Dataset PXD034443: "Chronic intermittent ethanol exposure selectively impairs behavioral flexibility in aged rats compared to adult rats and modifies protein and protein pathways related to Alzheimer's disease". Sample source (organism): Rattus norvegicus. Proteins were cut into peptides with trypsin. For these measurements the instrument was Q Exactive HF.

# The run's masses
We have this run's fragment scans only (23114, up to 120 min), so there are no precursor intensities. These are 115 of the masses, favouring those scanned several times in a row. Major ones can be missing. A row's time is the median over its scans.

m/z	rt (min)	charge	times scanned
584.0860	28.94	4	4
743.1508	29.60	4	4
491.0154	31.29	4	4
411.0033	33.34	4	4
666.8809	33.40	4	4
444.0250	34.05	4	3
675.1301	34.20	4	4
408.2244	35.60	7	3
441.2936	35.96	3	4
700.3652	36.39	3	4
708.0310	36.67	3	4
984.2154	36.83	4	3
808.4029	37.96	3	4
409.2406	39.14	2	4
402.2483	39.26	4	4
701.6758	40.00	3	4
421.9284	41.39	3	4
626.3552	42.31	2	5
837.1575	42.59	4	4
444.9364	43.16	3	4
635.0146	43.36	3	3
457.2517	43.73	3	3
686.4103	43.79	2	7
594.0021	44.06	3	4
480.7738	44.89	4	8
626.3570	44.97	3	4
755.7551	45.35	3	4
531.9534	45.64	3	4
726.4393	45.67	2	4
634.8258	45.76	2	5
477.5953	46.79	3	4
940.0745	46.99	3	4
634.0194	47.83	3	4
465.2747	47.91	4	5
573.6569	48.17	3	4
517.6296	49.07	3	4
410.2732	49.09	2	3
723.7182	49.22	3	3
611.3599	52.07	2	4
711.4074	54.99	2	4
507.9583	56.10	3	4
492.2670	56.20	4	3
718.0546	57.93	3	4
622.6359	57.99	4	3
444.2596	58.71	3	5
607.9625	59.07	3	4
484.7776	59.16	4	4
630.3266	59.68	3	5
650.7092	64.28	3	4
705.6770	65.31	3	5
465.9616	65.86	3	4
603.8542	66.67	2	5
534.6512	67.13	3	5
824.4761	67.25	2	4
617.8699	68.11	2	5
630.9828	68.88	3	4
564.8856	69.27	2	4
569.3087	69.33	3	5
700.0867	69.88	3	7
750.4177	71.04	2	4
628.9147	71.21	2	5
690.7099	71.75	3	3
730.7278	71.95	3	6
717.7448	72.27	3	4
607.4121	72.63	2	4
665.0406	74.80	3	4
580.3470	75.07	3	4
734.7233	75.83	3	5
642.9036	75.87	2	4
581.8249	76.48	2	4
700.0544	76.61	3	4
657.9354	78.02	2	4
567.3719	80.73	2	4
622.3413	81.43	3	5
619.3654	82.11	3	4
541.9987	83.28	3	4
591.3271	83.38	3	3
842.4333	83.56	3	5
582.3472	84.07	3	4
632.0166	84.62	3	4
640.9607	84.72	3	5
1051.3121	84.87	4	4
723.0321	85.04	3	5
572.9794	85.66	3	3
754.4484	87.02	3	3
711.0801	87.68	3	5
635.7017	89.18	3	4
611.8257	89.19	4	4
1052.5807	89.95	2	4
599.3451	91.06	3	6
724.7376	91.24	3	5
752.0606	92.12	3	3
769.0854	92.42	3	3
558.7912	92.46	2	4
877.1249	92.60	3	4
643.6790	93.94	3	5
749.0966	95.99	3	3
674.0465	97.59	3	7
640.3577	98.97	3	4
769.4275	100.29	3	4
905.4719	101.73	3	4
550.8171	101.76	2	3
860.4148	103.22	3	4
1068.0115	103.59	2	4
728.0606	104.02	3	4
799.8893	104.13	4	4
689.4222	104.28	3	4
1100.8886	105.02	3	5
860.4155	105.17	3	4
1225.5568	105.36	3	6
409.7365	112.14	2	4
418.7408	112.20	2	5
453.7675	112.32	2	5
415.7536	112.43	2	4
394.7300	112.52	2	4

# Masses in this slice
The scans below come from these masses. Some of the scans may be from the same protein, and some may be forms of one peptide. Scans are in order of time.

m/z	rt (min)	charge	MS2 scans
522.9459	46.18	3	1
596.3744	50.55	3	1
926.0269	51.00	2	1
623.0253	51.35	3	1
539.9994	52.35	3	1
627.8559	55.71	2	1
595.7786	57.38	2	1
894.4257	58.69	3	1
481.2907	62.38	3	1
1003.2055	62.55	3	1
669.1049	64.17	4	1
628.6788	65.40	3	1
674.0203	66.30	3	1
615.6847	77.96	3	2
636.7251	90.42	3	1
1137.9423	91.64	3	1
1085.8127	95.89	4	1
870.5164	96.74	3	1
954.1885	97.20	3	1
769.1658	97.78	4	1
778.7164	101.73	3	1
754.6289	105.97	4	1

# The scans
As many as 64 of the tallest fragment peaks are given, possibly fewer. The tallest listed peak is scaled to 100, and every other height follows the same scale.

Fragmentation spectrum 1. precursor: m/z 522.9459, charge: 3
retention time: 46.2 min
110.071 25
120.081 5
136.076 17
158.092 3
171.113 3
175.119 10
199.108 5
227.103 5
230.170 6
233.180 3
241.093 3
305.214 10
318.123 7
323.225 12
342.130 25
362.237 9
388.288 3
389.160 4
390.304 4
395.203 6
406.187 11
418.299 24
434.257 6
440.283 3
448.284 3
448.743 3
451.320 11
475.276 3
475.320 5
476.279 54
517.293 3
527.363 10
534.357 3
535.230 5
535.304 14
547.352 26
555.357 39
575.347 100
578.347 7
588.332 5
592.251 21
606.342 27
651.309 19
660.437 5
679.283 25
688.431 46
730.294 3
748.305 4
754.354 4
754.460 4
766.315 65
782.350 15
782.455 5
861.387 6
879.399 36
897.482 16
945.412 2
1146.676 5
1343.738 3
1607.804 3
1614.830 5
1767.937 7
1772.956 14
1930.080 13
Identified fragments:
m/z 158.092: y1-NH3+
m/z 175.119: y1+
m/z 305.214: intact tag
m/z 318.123: y2-NH3+
m/z 362.237: b1+
m/z 389.160: y3-NH3+
m/z 406.187: y3+
m/z 440.283: internal-NVLL
m/z 448.284: a2+
m/z 476.279: b2+
m/z 535.230: y4+
m/z 547.352: a3+
m/z 575.347: b3+
m/z 592.251: y5+
m/z 660.437: a4+
m/z 679.283: y6+
m/z 688.431: b4+
m/z 748.305: y7-H2O+
m/z 766.315: y7+
m/z 861.387: y8-H2O+
m/z 879.399: y8+
Peptide call: (+304.21)-GNVLLSSGEAC(+57.02)R [99%]
Protein: N-terminal amino-acid N(alpha)-acetyltransferase NatA (Naa10, D3ZUQ2)

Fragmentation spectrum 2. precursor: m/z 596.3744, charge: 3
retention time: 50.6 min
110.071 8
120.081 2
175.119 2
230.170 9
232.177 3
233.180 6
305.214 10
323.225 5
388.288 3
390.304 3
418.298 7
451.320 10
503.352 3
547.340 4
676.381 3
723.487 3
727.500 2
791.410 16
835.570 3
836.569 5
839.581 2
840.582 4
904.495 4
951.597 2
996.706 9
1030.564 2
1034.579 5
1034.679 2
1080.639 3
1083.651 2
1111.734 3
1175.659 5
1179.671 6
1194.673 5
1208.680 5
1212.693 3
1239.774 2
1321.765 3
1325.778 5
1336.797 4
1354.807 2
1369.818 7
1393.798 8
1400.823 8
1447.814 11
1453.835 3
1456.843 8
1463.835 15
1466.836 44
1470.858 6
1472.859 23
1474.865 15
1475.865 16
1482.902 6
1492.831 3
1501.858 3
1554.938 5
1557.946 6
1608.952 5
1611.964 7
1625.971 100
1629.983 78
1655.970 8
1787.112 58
Identified fragments:
m/z 305.214: intact tag
m/z 390.304: a1+
m/z 418.298: b1+
m/z 451.320: y1+
m/z 547.340: b2+
m/z 676.381: b3+
m/z 791.410: b4+
m/z 904.495: b5+
m/z 996.706: y3+
m/z 1111.734: y4+
m/z 1336.797: b6+
m/z 1369.818: y6+
m/z 1787.112: precursor+
Peptide call: (+304.21)-LEEDLK(+304.21)K(+304.21) [45%]; else (+304.21)-IEEDLK(+304.21)K(+304.21) [45%]
Leucine and isoleucine cannot be told apart here.
Protein: Signal-induced proliferation-associated 1-like protein 1 (Sipa1l1, O35412) (or a close relative)

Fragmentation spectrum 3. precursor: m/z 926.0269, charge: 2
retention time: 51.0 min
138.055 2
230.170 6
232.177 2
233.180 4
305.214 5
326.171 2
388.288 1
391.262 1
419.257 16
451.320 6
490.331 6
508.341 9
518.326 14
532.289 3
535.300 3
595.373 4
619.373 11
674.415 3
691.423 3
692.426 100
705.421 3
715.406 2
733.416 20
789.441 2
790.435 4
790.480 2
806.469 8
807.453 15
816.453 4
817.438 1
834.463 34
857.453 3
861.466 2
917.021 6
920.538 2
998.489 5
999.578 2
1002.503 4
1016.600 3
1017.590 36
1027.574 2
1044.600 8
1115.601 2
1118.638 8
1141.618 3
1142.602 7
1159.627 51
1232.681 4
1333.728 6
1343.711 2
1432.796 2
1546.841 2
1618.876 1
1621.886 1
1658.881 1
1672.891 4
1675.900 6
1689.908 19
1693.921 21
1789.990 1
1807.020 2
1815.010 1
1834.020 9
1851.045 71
Identified fragments:
m/z 305.214: intact tag
m/z 326.171: internal-PID
m/z 391.262: a1+
m/z 419.257: b1+
m/z 451.320: y1+
m/z 490.331: a2+
m/z 508.341: y2+
m/z 518.326: b2+
m/z 595.373: y3+
m/z 619.373: b3+
m/z 674.415: y4-H2O+
m/z 692.426: y4+
m/z 705.421: a4+
m/z 715.406: b4-H2O+
m/z 733.416: b4+
m/z 789.441: y5-H2O+
m/z 806.469: a5+
m/z 807.453: y5+
m/z 816.453: b5-H2O+
m/z 817.438: b5-NH3+
m/z 834.463: b5+
m/z 917.021: precursor-H2O++
m/z 920.538: y6+
m/z 999.578: y7-H2O+
m/z 1016.600: a7+
m/z 1017.590: y7+
m/z 1027.574: b7-NH3+
m/z 1044.600: b7+
m/z 1118.638: y8+
m/z 1141.618: b8-H2O+
m/z 1142.602: b8-NH3+
m/z 1159.627: b8+
m/z 1232.681: y9+
m/z 1333.728: y10+
m/z 1343.711: b10+
m/z 1432.796: y11+
m/z 1851.045: precursor+
Peptide call: (+304.21)-NVTNTPIDPSGK(+304.21) [99%]
Protein: Signal-induced proliferation-associated 1-like protein 1 (Sipa1l1, O35412)

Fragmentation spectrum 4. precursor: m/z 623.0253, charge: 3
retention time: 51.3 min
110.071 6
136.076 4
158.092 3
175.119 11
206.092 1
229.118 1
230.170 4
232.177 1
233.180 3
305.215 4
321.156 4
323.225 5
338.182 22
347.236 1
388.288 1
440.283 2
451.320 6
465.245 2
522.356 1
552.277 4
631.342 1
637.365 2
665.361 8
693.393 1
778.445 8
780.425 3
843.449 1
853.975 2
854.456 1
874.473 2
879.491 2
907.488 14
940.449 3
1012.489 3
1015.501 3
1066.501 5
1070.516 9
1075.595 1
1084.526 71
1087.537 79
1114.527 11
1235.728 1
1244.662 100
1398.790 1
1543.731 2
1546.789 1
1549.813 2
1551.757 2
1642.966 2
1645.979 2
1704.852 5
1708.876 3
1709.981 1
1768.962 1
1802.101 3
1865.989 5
Identified fragments: none
Peptide call: unassigned
Several fragments fit a peptide of similar m/z: (+304.21)-C(+57.02)SILEYR, 2+, precursor 622.84. Ions: y1+ 175.119, y2+ 338.182, b2+ 552.277, b3+ 665.361, y5+ 693.393, b4+ 778.445, y6+ 780.425, b5+ 907.488

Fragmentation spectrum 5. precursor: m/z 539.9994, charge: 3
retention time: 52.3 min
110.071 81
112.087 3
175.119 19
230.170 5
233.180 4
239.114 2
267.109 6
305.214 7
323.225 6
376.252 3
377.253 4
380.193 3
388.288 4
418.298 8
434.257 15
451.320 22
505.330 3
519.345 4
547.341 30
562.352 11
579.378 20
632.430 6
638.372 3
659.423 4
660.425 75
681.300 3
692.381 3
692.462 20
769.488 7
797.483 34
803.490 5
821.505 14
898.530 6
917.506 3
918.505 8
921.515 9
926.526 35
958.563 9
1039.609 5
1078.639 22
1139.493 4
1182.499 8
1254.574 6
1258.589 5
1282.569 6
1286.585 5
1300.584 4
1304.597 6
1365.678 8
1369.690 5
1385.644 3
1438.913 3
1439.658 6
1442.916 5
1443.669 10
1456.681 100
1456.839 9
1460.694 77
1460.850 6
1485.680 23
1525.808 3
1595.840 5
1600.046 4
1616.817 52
Identified fragments:
m/z 110.071: imm. H
m/z 239.114: internal-HE-CO
m/z 267.109: internal-HE
m/z 305.214: intact tag
m/z 380.193: internal-LHE
m/z 434.257: b1+
m/z 451.320: y1+
m/z 519.345: a2+
m/z 547.341: b2+
m/z 562.352: y2-NH3+
m/z 579.378: y2+
m/z 632.430: a3+
m/z 660.425: b3+
m/z 692.462: y3+
m/z 769.488: a4+
m/z 797.483: b4+
m/z 803.490: y4-H2O+
m/z 821.505: y4+
m/z 898.530: a5+
m/z 926.526: b5+
m/z 958.563: y5+
m/z 1039.609: b6+
Peptide call: (+304.21)-EILHEIQK(+304.21) [99%]
Protein: eIF-2-alpha kinase GCN2 (Eif2ak4, D4A7V9)

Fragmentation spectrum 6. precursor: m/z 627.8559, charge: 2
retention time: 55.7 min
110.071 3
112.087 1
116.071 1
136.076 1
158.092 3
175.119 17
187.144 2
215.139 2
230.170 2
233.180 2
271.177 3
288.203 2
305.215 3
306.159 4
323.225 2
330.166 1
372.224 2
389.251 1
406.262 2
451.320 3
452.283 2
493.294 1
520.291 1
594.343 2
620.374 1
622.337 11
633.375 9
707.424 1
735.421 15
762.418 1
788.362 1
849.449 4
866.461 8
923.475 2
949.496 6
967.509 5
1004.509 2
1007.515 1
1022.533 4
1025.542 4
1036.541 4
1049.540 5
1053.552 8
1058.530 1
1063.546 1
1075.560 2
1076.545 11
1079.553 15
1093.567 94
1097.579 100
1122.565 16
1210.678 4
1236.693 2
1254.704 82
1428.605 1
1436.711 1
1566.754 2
Identified fragments:
m/z 112.087: imm. R-NH3
m/z 158.092: y1-NH3+
m/z 175.119: y1+
m/z 271.177: y2-NH3+
m/z 288.203: y2+
m/z 305.215: intact tag
m/z 372.224: y3-NH3+
m/z 389.251: y3+
m/z 406.262: b1+
m/z 493.294: b2+
m/z 520.291: y4+
m/z 594.343: a3+
m/z 622.337: b3+
m/z 633.375: y5+
m/z 707.424: a4+
m/z 735.421: b4+
m/z 762.418: y6+
m/z 849.449: y7+
m/z 866.461: b5+
m/z 949.496: b6-H2O+
m/z 967.509: b6+
m/z 1254.704: precursor+
Peptide call: (+304.21)-TSELMTLR [99%]
Protein: Signal-induced proliferation-associated 1-like protein 1 (Sipa1l1, O35412)

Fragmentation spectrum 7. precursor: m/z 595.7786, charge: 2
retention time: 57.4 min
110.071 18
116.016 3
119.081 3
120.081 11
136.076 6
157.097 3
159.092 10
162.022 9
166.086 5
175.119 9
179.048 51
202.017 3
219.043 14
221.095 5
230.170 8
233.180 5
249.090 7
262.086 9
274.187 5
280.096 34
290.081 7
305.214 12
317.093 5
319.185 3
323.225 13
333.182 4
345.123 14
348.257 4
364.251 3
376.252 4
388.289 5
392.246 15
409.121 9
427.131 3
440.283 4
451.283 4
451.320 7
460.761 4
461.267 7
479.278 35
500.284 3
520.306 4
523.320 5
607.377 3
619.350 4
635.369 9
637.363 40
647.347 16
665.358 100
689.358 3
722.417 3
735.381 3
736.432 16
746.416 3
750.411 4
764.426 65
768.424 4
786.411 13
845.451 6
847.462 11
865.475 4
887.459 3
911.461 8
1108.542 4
Identified fragments:
m/z 159.092: imm. W
m/z 179.048: y1+
m/z 221.095: internal-M(+15.99)T-CO
m/z 249.090: internal-M(+15.99)T
m/z 262.086: y2-H2O+
m/z 280.096: y2+
m/z 305.214: intact tag
m/z 364.251: a1+
m/z 392.246: b1+
m/z 409.121: y3-H2O+
m/z 427.131: y3+
m/z 451.283: a2+
m/z 461.267: b2-H2O+
m/z 479.278: b2+
m/z 637.363: a3+
m/z 647.347: b3-H2O+
m/z 665.358: b3+
m/z 736.432: a4+
m/z 746.416: b4-H2O+
m/z 764.426: b4+
m/z 847.462: b5-CH4SO+
m/z 911.461: b5+
Peptide call: (+304.21)-SSWVM(+15.99)TC(+57.02) [99%]
Protein: Guanine nucleotide-binding protein G(I)/G(S)/G(T) subunit beta-2 (Gnb2, P54313) (or a close relative)

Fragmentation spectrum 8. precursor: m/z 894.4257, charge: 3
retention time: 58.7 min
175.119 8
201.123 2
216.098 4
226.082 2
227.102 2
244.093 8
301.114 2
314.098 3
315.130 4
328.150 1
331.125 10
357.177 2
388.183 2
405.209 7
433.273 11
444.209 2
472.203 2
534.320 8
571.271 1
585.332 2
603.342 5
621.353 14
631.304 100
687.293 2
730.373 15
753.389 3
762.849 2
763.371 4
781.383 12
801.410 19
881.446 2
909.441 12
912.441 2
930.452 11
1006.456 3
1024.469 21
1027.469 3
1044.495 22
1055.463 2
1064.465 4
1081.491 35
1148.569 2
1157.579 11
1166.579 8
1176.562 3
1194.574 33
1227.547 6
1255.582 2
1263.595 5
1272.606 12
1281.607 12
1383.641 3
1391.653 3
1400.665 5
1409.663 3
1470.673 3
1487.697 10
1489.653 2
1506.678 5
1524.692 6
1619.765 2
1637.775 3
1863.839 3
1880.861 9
Identified fragments:
m/z 175.119: y1+
m/z 201.123: internal-LS
m/z 216.098: internal-SQ
m/z 227.102: internal-PE
m/z 244.093: internal-QD
m/z 301.114: internal-QDG
m/z 315.130: internal-NEA
m/z 328.150: internal-PET
m/z 331.125: internal-SQD
m/z 357.177: y6-NH3++
m/z 388.183: y3-NH3+
m/z 405.209: y3+
m/z 433.273: b1+
m/z 444.209: internal-LSQD
m/z 472.203: internal-DLNE
m/z 534.320: b2+
m/z 603.342: b3-H2O+
m/z 621.353: b3+
m/z 631.304: y5+
m/z 730.373: y6+
m/z 753.389: a4+
m/z 763.371: b4-H2O+
m/z 781.383: b4+
m/z 801.410: y7+
m/z 881.446: a5+
m/z 909.441: b5+
m/z 912.441: y8-H2O+
m/z 930.452: y8+
m/z 1006.456: b6-H2O+
m/z 1024.469: b6+
m/z 1027.469: y9-NH3+
m/z 1044.495: y9+
m/z 1064.465: b7-NH3+
m/z 1081.491: b7+
m/z 1157.579: y10+
m/z 1166.579: a8+
m/z 1176.562: b8-H2O+
m/z 1194.574: b8+
m/z 1255.582: y11-NH3+
m/z 1263.595: b9-H2O+
m/z 1272.606: y11+
m/z 1281.607: b9+
m/z 1383.641: y12-NH3+
m/z 1391.653: b10-H2O+
m/z 1400.665: y12+
m/z 1409.663: b10+
m/z 1470.673: y13-NH3+
m/z 1487.697: y13+
m/z 1506.678: b11-H2O+
m/z 1524.692: b11+
m/z 1619.765: b12-H2O+
m/z 1637.775: b12+
m/z 1863.839: b14-NH3+
m/z 1880.861: b14+
Peptide call: (+304.21)-QTSC(+57.02)QDGLSQDLNEAVPETER [99%]
Protein: Neurabin-1 (Ppp1r9a, O35867)

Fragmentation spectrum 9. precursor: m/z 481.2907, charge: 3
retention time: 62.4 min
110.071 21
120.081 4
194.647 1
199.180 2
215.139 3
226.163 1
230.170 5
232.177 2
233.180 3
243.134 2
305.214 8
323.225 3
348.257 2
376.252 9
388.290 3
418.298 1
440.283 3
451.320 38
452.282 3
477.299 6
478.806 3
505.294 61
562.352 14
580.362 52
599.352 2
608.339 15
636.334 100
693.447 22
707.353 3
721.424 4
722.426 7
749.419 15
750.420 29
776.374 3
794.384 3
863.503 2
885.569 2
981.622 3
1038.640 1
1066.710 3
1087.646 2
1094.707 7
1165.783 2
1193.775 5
Identified fragments:
m/z 215.139: internal-IE-CO
m/z 226.163: y1++
m/z 243.134: internal-IE
m/z 305.214: intact tag
m/z 348.257: a1+
m/z 376.252: b1+
m/z 451.320: y1+
m/z 477.299: a2+
m/z 505.294: b2+
m/z 562.352: y2-H2O+
m/z 580.362: y2+
m/z 608.339: a3+
m/z 636.334: b3+
m/z 693.447: y3+
m/z 721.424: a4+
m/z 749.419: b4+
Peptide call: (+304.21)-AEMIIEK(+304.21) [99%]
Protein: Retinoid-inducible serine carboxypeptidase (Scpep1, Q920A6)

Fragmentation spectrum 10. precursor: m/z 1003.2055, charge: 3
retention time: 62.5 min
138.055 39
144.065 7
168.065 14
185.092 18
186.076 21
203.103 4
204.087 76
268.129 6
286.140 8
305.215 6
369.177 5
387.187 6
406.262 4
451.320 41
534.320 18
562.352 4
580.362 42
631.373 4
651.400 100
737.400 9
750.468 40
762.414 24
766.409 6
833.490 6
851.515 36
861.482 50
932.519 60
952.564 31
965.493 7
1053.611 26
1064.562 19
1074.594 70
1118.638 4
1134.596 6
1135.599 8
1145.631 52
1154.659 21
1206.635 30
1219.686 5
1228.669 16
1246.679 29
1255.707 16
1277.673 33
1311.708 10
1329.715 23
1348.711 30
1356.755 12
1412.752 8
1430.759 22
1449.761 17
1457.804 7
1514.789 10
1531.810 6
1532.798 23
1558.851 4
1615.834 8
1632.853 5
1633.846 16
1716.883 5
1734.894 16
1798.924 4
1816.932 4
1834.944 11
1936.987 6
Identified fragments: none
Peptide call: no peptide assigned

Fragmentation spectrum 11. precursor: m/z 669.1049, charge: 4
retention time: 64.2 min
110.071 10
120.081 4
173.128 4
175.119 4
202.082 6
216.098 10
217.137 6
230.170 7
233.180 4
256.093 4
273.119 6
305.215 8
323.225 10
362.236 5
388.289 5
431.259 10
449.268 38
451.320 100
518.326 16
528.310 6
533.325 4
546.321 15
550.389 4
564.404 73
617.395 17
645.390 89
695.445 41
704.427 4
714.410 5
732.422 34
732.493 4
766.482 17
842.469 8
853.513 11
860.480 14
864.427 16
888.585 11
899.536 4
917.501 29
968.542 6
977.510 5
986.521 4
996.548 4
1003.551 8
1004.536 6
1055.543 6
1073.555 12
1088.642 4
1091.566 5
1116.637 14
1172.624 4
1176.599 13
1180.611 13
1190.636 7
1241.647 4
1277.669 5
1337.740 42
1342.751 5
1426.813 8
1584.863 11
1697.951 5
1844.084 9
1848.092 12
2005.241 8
Identified fragments:
m/z 202.082: internal-NS
m/z 216.098: internal-SQ
m/z 273.119: internal-SQG
m/z 305.215: intact tag
m/z 362.236: b1+
m/z 431.259: b2-H2O+
m/z 449.268: b2+
m/z 451.320: y1+
m/z 518.326: a3+
m/z 528.310: b3-H2O+
m/z 546.321: b3+
m/z 564.404: y2+
m/z 617.395: a4+
m/z 645.390: b4+
m/z 695.445: y3+
m/z 704.427: a5+
m/z 714.410: b5-H2O+
m/z 732.422: b5+
m/z 766.482: y4+
m/z 842.469: b6-H2O+
m/z 853.513: y5+
m/z 860.480: b6+
m/z 917.501: b7+
m/z 968.542: y6+
m/z 986.521: b8-H2O+
m/z 1004.536: b8+
m/z 1055.543: y18-H2O++
m/z 1073.555: b9-H2O+
m/z 1091.566: b9+
m/z 1172.624: b10-H2O+
m/z 1190.636: b10+
m/z 1277.669: b11+
Peptide call: (+304.21)-GSPVSQGSSVSLNSNDSAMLK(+304.21) [99%]
Protein: Signal-induced proliferation-associated 1-like protein 1 (Sipa1l1, O35412)

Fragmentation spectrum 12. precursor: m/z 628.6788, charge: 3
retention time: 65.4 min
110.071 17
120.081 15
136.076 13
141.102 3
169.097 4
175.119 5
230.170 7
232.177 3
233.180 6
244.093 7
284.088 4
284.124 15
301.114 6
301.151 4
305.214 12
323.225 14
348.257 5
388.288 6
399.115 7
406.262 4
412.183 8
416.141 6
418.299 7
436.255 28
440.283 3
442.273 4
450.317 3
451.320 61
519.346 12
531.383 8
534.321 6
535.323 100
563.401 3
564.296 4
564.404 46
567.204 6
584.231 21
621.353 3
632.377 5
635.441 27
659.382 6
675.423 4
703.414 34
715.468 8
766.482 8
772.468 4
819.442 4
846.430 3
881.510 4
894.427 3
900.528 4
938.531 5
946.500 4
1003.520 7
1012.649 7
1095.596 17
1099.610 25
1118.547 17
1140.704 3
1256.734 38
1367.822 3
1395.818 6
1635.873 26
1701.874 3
Identified fragments:
m/z 141.102: internal-PA-CO
m/z 169.097: internal-PA
m/z 244.093: internal-DQ
m/z 284.124: internal-PAD
m/z 301.114: internal-DQG
m/z 305.214: intact tag
m/z 412.183: internal-PADQ
m/z 416.141: internal-DQGD
m/z 436.255: b1+
m/z 451.320: y1+
m/z 535.323: b2+
m/z 564.404: y2+
m/z 584.231: internal-PADQGD
m/z 632.377: b3+
m/z 635.441: y3+
m/z 675.423: a4+
m/z 703.414: b4+
m/z 766.482: y4+
m/z 881.510: y5+
m/z 938.531: y6+
m/z 946.500: b6+
m/z 1003.520: b7+
m/z 1118.547: b8+
Peptide call: (+304.21)-MVPADQGDMALK(+304.21) [99%]
Protein: Retinoid-inducible serine carboxypeptidase (Scpep1, Q920A6)

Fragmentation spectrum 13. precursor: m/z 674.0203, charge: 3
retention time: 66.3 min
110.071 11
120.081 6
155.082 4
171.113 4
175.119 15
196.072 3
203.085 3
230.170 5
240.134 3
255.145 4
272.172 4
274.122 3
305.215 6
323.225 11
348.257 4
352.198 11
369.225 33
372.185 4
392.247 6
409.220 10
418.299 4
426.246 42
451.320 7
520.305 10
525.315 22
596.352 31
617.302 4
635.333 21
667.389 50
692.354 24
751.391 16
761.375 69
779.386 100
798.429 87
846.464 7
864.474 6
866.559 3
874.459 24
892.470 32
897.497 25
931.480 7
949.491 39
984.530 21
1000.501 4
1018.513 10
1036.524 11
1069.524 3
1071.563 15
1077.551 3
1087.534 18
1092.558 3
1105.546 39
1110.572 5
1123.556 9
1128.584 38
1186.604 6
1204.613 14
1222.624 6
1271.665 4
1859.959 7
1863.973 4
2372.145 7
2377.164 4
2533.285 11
Identified fragments:
m/z 155.082: internal-GP
m/z 171.113: internal-LG
m/z 175.119: y1+
m/z 203.085: internal-MA
m/z 255.145: y2-NH3+
m/z 272.172: y2+
m/z 274.122: internal-MAA
m/z 305.215: intact tag
m/z 352.198: y3-NH3+
m/z 369.225: y3+
m/z 392.247: b1+
m/z 409.220: y4-NH3+
m/z 426.246: y4+
m/z 520.305: b2+
m/z 525.315: y5+
m/z 596.352: y6+
m/z 635.333: b3+
m/z 667.389: y7+
m/z 692.354: b4+
m/z 751.391: a5+
m/z 761.375: b5-H2O+
m/z 779.386: b5+
m/z 798.429: y8+
m/z 864.474: a6+
m/z 874.459: b6-H2O+
m/z 892.470: b6+
m/z 897.497: y9+
m/z 931.480: b7-H2O+
m/z 949.491: b7+
m/z 984.530: y10+
m/z 1018.513: b8-H2O+
m/z 1036.524: b8+
m/z 1071.563: y11+
m/z 1105.546: b9-H2O+
m/z 1110.572: y12-H2O+
m/z 1123.556: b9+
m/z 1128.584: y12+
m/z 1204.613: b10-H2O+
m/z 1222.624: b10+
Peptide call: (+304.21)-SQN(+0.98)GSLGSSVMAAVGPPR [99%]
Protein: Signal-induced proliferation-associated 1-like protein 1 (Sipa1l1, O35412)

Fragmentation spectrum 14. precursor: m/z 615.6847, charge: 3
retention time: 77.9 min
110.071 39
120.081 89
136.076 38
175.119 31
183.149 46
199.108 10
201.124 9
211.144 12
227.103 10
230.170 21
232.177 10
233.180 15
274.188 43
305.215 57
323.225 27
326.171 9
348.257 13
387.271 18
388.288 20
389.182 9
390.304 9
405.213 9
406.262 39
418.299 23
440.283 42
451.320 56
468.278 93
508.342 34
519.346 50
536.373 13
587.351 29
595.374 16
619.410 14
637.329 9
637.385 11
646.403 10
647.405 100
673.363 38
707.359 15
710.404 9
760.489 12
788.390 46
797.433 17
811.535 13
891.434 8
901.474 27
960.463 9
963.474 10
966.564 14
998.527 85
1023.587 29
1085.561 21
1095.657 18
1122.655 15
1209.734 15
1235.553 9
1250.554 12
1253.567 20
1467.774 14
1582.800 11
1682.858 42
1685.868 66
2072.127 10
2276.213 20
Identified fragments:
m/z 175.119: y1+
m/z 274.188: y2+
m/z 305.215: intact tag
m/z 326.171: internal-PLD
m/z 387.271: y3+
m/z 406.262: b1+
m/z 519.346: b2+
m/z 619.410: a3+
m/z 647.405: b3+
m/z 673.363: y6+
m/z 760.489: b4+
m/z 788.390: y7+
m/z 901.474: y8+
m/z 998.527: y9+
m/z 1085.561: y10+
Peptide call: (+304.21)-TLQISPLDNGDLVR [99%]
Protein: Tyrosine-protein phosphatase non-receptor type 6 (Ptpn6, P81718)

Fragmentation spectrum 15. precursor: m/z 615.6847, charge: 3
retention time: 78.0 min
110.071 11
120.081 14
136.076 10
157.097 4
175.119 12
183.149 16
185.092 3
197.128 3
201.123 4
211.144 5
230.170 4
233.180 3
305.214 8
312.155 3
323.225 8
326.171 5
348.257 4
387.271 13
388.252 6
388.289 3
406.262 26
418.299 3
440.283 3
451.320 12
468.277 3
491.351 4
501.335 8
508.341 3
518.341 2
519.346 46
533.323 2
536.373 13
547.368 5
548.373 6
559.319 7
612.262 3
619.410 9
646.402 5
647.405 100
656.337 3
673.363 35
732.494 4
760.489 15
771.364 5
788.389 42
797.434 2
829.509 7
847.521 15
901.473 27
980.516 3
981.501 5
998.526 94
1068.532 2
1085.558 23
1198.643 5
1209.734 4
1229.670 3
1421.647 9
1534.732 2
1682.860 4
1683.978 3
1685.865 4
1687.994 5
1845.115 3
Same precursor as scan 14 and at about the same time. Recurring here: that scan's b4+, y1+, y3+, y6+, y7+, y8+, y9+ and y10+.
Identified fragments:
m/z 157.097: internal-SP-CO
m/z 175.119: y1+
m/z 183.149: internal-PL-CO
m/z 185.092: internal-SP
m/z 201.123: internal-IS
m/z 211.144: internal-PL
m/z 305.214: intact tag
m/z 326.171: internal-PLD
m/z 387.271: y3+
m/z 406.262: b1+
m/z 491.351: a2+
m/z 501.335: b2-H2O+
m/z 519.346: b2+
m/z 559.319: y5+
m/z 612.262: internal-PLDNGD
m/z 619.410: a3+
m/z 647.405: b3+
m/z 656.337: y6-NH3+
m/z 673.363: y6+
m/z 732.494: a4+
m/z 760.489: b4+
m/z 771.364: y7-NH3+
m/z 788.389: y7+
m/z 829.509: b5-H2O+
m/z 847.521: b5+
m/z 901.473: y8+
m/z 980.516: y9-H2O+
m/z 981.501: y9-NH3+
m/z 998.526: y9+
m/z 1068.532: y10-NH3+
m/z 1085.558: y10+
m/z 1198.643: y11+
Peptide call: (+304.21)-TLQISPLDNGDLVR [99%]
Protein: Tyrosine-protein phosphatase non-receptor type 6 (Ptpn6, P81718)

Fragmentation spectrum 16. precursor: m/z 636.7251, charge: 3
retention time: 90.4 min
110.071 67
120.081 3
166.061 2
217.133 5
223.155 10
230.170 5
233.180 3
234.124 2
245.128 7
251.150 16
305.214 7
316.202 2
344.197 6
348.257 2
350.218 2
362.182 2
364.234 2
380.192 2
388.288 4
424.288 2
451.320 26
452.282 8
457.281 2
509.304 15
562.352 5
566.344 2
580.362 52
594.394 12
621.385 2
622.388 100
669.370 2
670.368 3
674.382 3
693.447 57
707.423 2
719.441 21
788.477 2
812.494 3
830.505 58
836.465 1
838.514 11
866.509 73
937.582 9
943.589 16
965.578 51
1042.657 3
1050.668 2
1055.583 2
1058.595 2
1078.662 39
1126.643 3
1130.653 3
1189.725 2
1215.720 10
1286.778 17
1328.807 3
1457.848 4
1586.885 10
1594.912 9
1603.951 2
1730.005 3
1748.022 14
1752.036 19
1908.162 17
Identified fragments:
m/z 110.071: imm. H
m/z 120.081: imm. F
m/z 217.133: internal-PF-CO
m/z 223.155: internal-LH-CO
m/z 245.128: internal-PF
m/z 251.150: internal-LH
m/z 305.214: intact tag
m/z 344.197: internal-PFV
m/z 350.218: internal-VLH
m/z 362.182: internal-HLE-H2O
m/z 364.234: internal-LHL
m/z 380.192: internal-HLE
m/z 424.288: a1+
m/z 451.320: y1+
m/z 452.282: b1+
m/z 457.281: internal-LPFV
m/z 509.304: b2+
m/z 562.352: y2-H2O+
m/z 580.362: y2+
m/z 594.394: a3+
m/z 622.388: b3+
m/z 693.447: y3+
m/z 707.423: internal-PFVLHL
m/z 719.441: b4+
m/z 812.494: y4-H2O+
m/z 830.505: y4+
m/z 838.514: a5+
m/z 866.509: b5+
m/z 937.582: a6+
m/z 943.589: y5+
m/z 965.578: b6+
m/z 1042.657: y6+
m/z 1050.668: a7+
m/z 1078.662: b7+
m/z 1189.725: y7+
m/z 1215.720: b8+
m/z 1286.778: y8+
m/z 1328.807: b9+
m/z 1457.848: b10+
m/z 1908.162: precursor+
Peptide call: (+304.21)-FGLPFVLHLEK(+304.21) [99%]
Protein: ubiquitinyl hydrolase 1 (Usp31, D3ZU27)

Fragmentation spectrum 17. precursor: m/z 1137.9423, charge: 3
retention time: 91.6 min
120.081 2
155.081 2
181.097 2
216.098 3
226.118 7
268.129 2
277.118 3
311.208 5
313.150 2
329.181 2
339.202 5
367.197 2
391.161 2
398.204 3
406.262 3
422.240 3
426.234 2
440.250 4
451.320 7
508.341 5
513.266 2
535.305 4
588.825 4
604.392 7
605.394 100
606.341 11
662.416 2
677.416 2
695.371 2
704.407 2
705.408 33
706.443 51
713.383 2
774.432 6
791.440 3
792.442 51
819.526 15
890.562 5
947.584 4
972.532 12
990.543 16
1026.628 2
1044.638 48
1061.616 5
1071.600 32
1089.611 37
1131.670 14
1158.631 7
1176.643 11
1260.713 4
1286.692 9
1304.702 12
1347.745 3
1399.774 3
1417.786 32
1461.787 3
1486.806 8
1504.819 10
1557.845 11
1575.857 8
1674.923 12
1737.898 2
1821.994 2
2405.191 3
Identified fragments:
m/z 120.081: imm. F
m/z 155.081: internal-PG
m/z 216.098: internal-SQ
m/z 226.118: internal-PGA
m/z 277.118: internal-FE
m/z 313.150: internal-SPGA
m/z 329.181: internal-SQL
m/z 339.202: internal-PGAI
m/z 391.161: internal-FEN
m/z 406.262: b1+
m/z 440.250: internal-PGAIT
m/z 451.320: y1+
m/z 508.341: y2+
m/z 513.266: internal-PTVSQ
m/z 535.305: b2+
m/z 605.394: y3+
m/z 606.341: b3+
m/z 677.416: a4+
m/z 705.408: b4+
m/z 706.443: y4+
m/z 774.432: b5-H2O+
m/z 792.442: b5+
m/z 819.526: y5+
m/z 890.562: y6+
m/z 947.584: y7+
m/z 972.532: b7-H2O+
m/z 990.543: b7+
m/z 1026.628: y8-H2O+
m/z 1044.638: y8+
m/z 1061.616: a8+
m/z 1071.600: b8-H2O+
m/z 1089.611: b8+
m/z 1131.670: y9+
m/z 1158.631: b9-H2O+
m/z 1176.643: b9+
m/z 1260.713: y10+
m/z 1286.692: b10-H2O+
m/z 1304.702: b10+
m/z 1347.745: y11+
m/z 1399.774: b11-H2O+
m/z 1417.786: b11+
m/z 1461.787: y12+
m/z 1486.806: b12-H2O+
m/z 1504.819: b12+
m/z 1557.845: b13-H2O+
m/z 1575.857: b13+
m/z 1674.923: b14+
m/z 1737.898: y14+
m/z 1821.994: b15+
Peptide call: (+304.21)-TEAVSPTVSQLSAVFENSESPGAITPGK(+304.21) [99%]
Protein: Neurabin-1 (Ppp1r9a, O35867)

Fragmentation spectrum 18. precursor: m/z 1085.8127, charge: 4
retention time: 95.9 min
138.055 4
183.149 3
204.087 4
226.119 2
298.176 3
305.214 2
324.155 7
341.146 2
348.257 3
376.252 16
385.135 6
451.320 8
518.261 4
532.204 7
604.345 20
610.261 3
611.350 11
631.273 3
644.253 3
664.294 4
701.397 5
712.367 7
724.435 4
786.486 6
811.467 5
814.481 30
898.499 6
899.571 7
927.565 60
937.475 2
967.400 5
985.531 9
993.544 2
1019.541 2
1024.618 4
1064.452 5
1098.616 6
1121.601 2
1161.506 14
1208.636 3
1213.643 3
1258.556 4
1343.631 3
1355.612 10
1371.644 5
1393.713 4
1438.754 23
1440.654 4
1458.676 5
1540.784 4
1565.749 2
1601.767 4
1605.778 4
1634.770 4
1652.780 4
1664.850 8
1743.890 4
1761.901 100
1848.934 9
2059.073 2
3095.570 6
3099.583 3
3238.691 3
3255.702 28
Identified fragments:
m/z 226.119: internal-PQ
m/z 298.176: internal-PIS
m/z 305.214: intact tag
m/z 324.155: internal-PPE
m/z 341.146: internal-PQD
m/z 348.257: a1+
m/z 376.252: b1+
m/z 451.320: y1+
m/z 518.261: internal-PPPPE
m/z 604.345: b3+
m/z 611.350: y2+
m/z 644.253: internal-PQSSED
m/z 664.294: internal-PPEPQD
m/z 701.397: b4+
m/z 724.435: y3+
m/z 786.486: a5+
m/z 811.467: y4+
m/z 814.481: b5+
m/z 898.499: y5+
m/z 899.571: a6+
m/z 927.565: b6+
m/z 985.531: y6+
m/z 1024.618: b7+
m/z 1098.616: y7+
m/z 1213.643: y8+
m/z 1438.754: y10+
m/z 1601.767: y27-NH3++
m/z 1664.850: y12+
m/z 1743.890: y13-H2O+
m/z 1761.901: y13+
m/z 1848.934: y14+
m/z 2059.073: y16+
Peptide call: (+304.21)-APMPLLPPPPPPEPQSSEDPISPPEPQDLSSSIC(+57.02)K(+304.21) [99%]
Protein: Methyl-CpG-binding protein 2 (Mecp2, Q00566)

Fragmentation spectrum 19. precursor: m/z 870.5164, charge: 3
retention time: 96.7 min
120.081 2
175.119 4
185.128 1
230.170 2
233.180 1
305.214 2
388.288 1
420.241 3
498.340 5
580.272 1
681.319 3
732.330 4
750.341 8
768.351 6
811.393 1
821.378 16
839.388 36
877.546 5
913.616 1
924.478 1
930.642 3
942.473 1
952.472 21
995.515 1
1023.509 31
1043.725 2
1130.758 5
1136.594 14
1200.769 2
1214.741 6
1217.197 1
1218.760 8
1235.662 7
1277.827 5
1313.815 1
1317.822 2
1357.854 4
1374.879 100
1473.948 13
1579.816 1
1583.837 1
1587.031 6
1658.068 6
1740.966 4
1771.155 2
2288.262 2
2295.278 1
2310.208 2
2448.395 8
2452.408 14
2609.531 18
Identified fragments:
m/z 120.081: imm. F
m/z 175.119: y1+
m/z 185.128: internal-AL
m/z 305.214: intact tag
m/z 420.241: b1+
m/z 498.340: y4+
m/z 580.272: b2+
m/z 681.319: b3+
m/z 750.341: b4-H2O+
m/z 768.351: b4+
m/z 811.393: a5+
m/z 821.378: b5-H2O+
m/z 839.388: b5+
m/z 877.546: internal-PFSIK(+304.21)
m/z 913.616: y5-NH3+
m/z 924.478: a6+
m/z 930.642: y5+
m/z 952.472: b6+
m/z 995.515: a7+
m/z 1023.509: b7+
m/z 1043.725: y6+
m/z 1130.758: y7+
m/z 1136.594: b8+
m/z 1235.662: b9+
m/z 1277.827: y8+
m/z 1357.854: y9-NH3+
m/z 1374.879: y9+
m/z 1473.948: y10+
m/z 1587.031: y11+
m/z 1658.068: y12+
m/z 1771.155: y13+
m/z 2609.531: precursor+
Peptide call: (+304.21)-DC(+57.02)TSALALVPFSIK(+304.21)PLLR [99%]
Protein: Mitochondrial import receptor subunit TOM34 (Tomm34, Q3KRD5)

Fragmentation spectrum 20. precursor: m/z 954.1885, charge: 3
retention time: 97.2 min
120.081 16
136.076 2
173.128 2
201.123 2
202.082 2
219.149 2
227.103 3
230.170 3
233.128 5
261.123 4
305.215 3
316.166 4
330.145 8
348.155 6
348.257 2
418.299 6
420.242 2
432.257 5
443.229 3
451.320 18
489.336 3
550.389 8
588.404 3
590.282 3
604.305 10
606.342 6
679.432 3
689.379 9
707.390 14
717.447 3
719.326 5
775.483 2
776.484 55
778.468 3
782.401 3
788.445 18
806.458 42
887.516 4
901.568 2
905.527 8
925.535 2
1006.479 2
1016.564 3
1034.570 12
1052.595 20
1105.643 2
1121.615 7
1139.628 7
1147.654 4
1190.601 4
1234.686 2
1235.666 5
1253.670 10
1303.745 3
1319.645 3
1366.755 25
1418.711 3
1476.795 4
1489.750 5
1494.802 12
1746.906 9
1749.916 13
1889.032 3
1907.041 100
Identified fragments:
m/z 120.081: imm. F
m/z 136.076: imm. Y
m/z 173.128: internal-VT-CO
m/z 201.123: internal-VT
m/z 202.082: internal-SN
m/z 227.103: internal-EP
m/z 233.128: internal-PY-CO
m/z 261.123: internal-PY
m/z 305.215: intact tag
m/z 330.145: internal-PYS-H2O
m/z 348.155: internal-PYS
m/z 420.242: b1+
m/z 451.320: y1+
m/z 550.389: y2+
m/z 590.282: internal-PYSIE
m/z 606.342: b3+
m/z 679.432: y3+
m/z 689.379: b4-H2O+
m/z 707.390: b4+
m/z 719.326: internal-PYSIEE
m/z 776.484: y4+
m/z 778.468: a5+
m/z 788.445: b5-H2O+
m/z 806.458: b5+
m/z 887.516: y5-H2O+
m/z 905.527: y5+
m/z 1016.564: y6-H2O+
m/z 1034.570: y6+
m/z 1052.595: b7+
m/z 1121.615: b8-H2O+
m/z 1139.628: b8+
m/z 1147.654: y7+
m/z 1234.686: y8+
m/z 1235.666: b9-H2O+
m/z 1253.670: b9+
m/z 1366.755: b10+
m/z 1476.795: y10-H2O+
m/z 1494.802: y10+
Peptide call: (+304.21)-DSVTVFVSNLPYSIEEPEVK(+304.21) [99%]
Protein: Spliceosome associated factor 3, U4/U6 recycling protein (Sart3, D3ZAS8)

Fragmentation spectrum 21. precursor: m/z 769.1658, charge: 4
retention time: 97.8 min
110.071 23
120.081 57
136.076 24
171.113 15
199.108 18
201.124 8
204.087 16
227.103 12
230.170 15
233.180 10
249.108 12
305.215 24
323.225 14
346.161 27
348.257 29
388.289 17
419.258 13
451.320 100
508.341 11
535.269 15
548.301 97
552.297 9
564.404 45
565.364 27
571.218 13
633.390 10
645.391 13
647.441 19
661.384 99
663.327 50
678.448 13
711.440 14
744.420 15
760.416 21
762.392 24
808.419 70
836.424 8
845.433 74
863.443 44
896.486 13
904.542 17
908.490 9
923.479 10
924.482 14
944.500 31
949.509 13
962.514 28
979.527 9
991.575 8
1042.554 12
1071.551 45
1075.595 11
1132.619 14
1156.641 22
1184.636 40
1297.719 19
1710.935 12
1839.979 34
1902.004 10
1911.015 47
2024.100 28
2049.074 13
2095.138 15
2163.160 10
Identified fragments:
m/z 120.081: imm. F
m/z 136.076: imm. Y
m/z 249.108: y2+
m/z 305.215: intact tag
m/z 346.161: y3+
m/z 419.258: b1+
m/z 548.301: b2+
m/z 633.390: a3+
m/z 645.391: internal-PDK(+304.21)
m/z 661.384: b3+
m/z 744.420: b4-CH4SO+
m/z 760.416: internal-PDK(+304.21)D
m/z 808.419: b4+
m/z 923.479: internal-PDK(+304.21)DY
Peptide call: (+304.21)-NEIM(+15.99)VAPDK(+304.21)DYFLIVIQNPTE [90%]
Protein: Dynein light chain roadblock-type 1 (Dynlrb1, P62628)

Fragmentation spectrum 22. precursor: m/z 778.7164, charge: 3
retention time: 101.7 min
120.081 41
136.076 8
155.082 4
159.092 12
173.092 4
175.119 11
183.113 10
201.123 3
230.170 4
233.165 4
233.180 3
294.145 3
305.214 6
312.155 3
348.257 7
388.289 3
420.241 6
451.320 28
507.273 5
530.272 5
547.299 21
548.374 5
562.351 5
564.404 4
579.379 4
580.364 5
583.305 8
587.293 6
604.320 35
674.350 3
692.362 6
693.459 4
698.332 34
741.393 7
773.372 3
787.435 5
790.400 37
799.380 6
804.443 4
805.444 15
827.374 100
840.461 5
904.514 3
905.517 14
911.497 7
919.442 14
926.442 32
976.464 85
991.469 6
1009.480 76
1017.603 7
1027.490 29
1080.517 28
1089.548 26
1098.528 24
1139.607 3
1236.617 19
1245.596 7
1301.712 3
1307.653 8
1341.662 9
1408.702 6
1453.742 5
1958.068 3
Identified fragments:
m/z 120.081: imm. F
m/z 136.076: imm. Y
m/z 155.082: internal-GP
m/z 159.092: imm. W
m/z 173.092: internal-TA
m/z 175.119: y1+
m/z 183.113: internal-VT-H2O
m/z 201.123: internal-VT
m/z 305.214: intact tag
m/z 420.241: b1+
m/z 530.272: y4-NH3+
m/z 547.299: y4+
m/z 583.305: b2+
m/z 587.293: y5-NH3+
m/z 604.320: y5+
m/z 698.332: b3+
m/z 773.372: y6-NH3+
m/z 790.400: y6+
m/z 799.380: a4+
m/z 827.374: b4+
m/z 919.442: y7+
m/z 926.442: b5+
m/z 976.464: y8+
m/z 1009.480: b6-H2O+
m/z 1027.490: b6+
m/z 1080.517: b7-H2O+
m/z 1089.548: y9+
m/z 1098.528: b7+
m/z 1236.617: y10+
m/z 1245.596: b8+
m/z 1307.653: y11+
m/z 1408.702: y12+
Peptide call: (+304.21)-DYDEVTAFLGEWGPFQR [99%]
Protein: Organic cation/carnitine transporter 2 (Slc22a5, O70594)

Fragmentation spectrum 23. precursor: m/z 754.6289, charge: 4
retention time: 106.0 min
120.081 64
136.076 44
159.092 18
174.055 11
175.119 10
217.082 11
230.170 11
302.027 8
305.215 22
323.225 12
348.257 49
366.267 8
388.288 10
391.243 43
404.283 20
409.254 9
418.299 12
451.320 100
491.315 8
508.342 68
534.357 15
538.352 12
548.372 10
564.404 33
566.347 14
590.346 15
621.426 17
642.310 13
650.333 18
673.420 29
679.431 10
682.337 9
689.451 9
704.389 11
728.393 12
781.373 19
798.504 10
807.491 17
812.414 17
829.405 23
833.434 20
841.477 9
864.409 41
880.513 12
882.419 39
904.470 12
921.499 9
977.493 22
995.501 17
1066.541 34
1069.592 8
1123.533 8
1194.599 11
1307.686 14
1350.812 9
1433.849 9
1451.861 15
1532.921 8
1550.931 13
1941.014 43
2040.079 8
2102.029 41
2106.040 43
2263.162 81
Identified fragments:
m/z 120.081: imm. F
m/z 159.092: imm. W
m/z 305.215: intact tag
m/z 391.243: y4-NH3++
m/z 404.283: b1+
m/z 451.320: y1+
m/z 491.315: b2+
m/z 564.404: y2+
m/z 642.310: b3+
m/z 798.504: y4+
m/z 812.414: b5+
Peptide call: (+304.21)-VSC(+47.98)LGVTDDGMAVATGSWDSFLK(+304.21) [40%]
Protein: Guanine nucleotide-binding protein G(I)/G(S)/G(T) subunit beta-2 (Gnb2, P54313) (or a close relative), if the peptide is right

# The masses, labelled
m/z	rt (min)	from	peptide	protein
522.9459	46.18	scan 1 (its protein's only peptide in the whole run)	(+304.21)-GNVLLSSGEAC(+57.02)R	Naa10 (rests on one peptide)
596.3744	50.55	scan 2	(+304.21)-LEEDLK(+304.21)K(+304.21) (I or L uncertain)	Sipa1l1 (or a close relative)
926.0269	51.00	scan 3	(+304.21)-NVTNTPIDPSGK(+304.21)	Sipa1l1
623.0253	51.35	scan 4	unlabelled	-
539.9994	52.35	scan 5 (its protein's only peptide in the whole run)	(+304.21)-EILHEIQK(+304.21)	Eif2ak4 (rests on one peptide)
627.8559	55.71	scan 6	(+304.21)-TSELMTLR	Sipa1l1
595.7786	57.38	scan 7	(+304.21)-SSWVM(+15.99)TC(+57.02)	Gnb2 (or a close relative)
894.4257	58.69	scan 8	(+304.21)-QTSC(+57.02)QDGLSQDLNEAVPETER	Ppp1r9a
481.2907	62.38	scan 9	(+304.21)-AEMIIEK(+304.21)	Scpep1
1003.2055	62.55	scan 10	unlabelled	-
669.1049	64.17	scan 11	(+304.21)-GSPVSQGSSVSLNSNDSAMLK(+304.21)	Sipa1l1
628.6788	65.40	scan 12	(+304.21)-MVPADQGDMALK(+304.21)	Scpep1
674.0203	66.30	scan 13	(+304.21)-SQN(+0.98)GSLGSSVMAAVGPPR	Sipa1l1
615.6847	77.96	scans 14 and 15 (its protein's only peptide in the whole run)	(+304.21)-TLQISPLDNGDLVR	Ptpn6 (rests on one peptide)
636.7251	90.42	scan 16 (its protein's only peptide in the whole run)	(+304.21)-FGLPFVLHLEK(+304.21)	Usp31 (rests on one peptide)
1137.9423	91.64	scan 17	(+304.21)-TEAVSPTVSQLSAVFENSESPGAITPGK(+304.21)	Ppp1r9a
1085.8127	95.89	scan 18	(+304.21)-APMPLLPPPPPPEPQSSEDPISPPEPQDLSSSIC(+57.02)K(+304.21)	Mecp2
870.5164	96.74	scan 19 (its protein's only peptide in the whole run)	(+304.21)-DC(+57.02)TSALALVPFSIK(+304.21)PLLR	Tomm34 (rests on one peptide)
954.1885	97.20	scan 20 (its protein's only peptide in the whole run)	(+304.21)-DSVTVFVSNLPYSIEEPEVK(+304.21)	Sart3 (rests on one peptide)
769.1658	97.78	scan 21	(+304.21)-NEIM(+15.99)VAPDK(+304.21)DYFLIVIQNPTE	Dynlrb1
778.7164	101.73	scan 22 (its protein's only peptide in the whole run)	(+304.21)-DYDEVTAFLGEWGPFQR	Slc22a5 (rests on one peptide)
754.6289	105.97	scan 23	(+304.21)-VSC(+47.98)LGVTDDGMAVATGSWDSFLK(+304.21) (only a guess)	Gnb2 (or a close relative), if the peptide is right

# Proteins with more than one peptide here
- Scans 2, 3, 6, 11 and 13: 5 peptides of Signal-induced proliferation-associated 1-like protein 1 (Sipa1l1, O35412). These scans cover residues 41-58, 113-133, 541-548, 859-870 and 1555-1561 of its 1822 residues. 1 of the peptides could also come from a close relative.
- Scans 8 and 17: 2 peptides of Neurabin-1 (Ppp1r9a, O35867). These scans cover residues 195-222 and 858-878 of its 1095 residues.
- Scans 9 and 12: 2 peptides of Retinoid-inducible serine carboxypeptidase (Scpep1, Q920A6). These scans cover residues 256-262 and 432-443 of its 452 residues.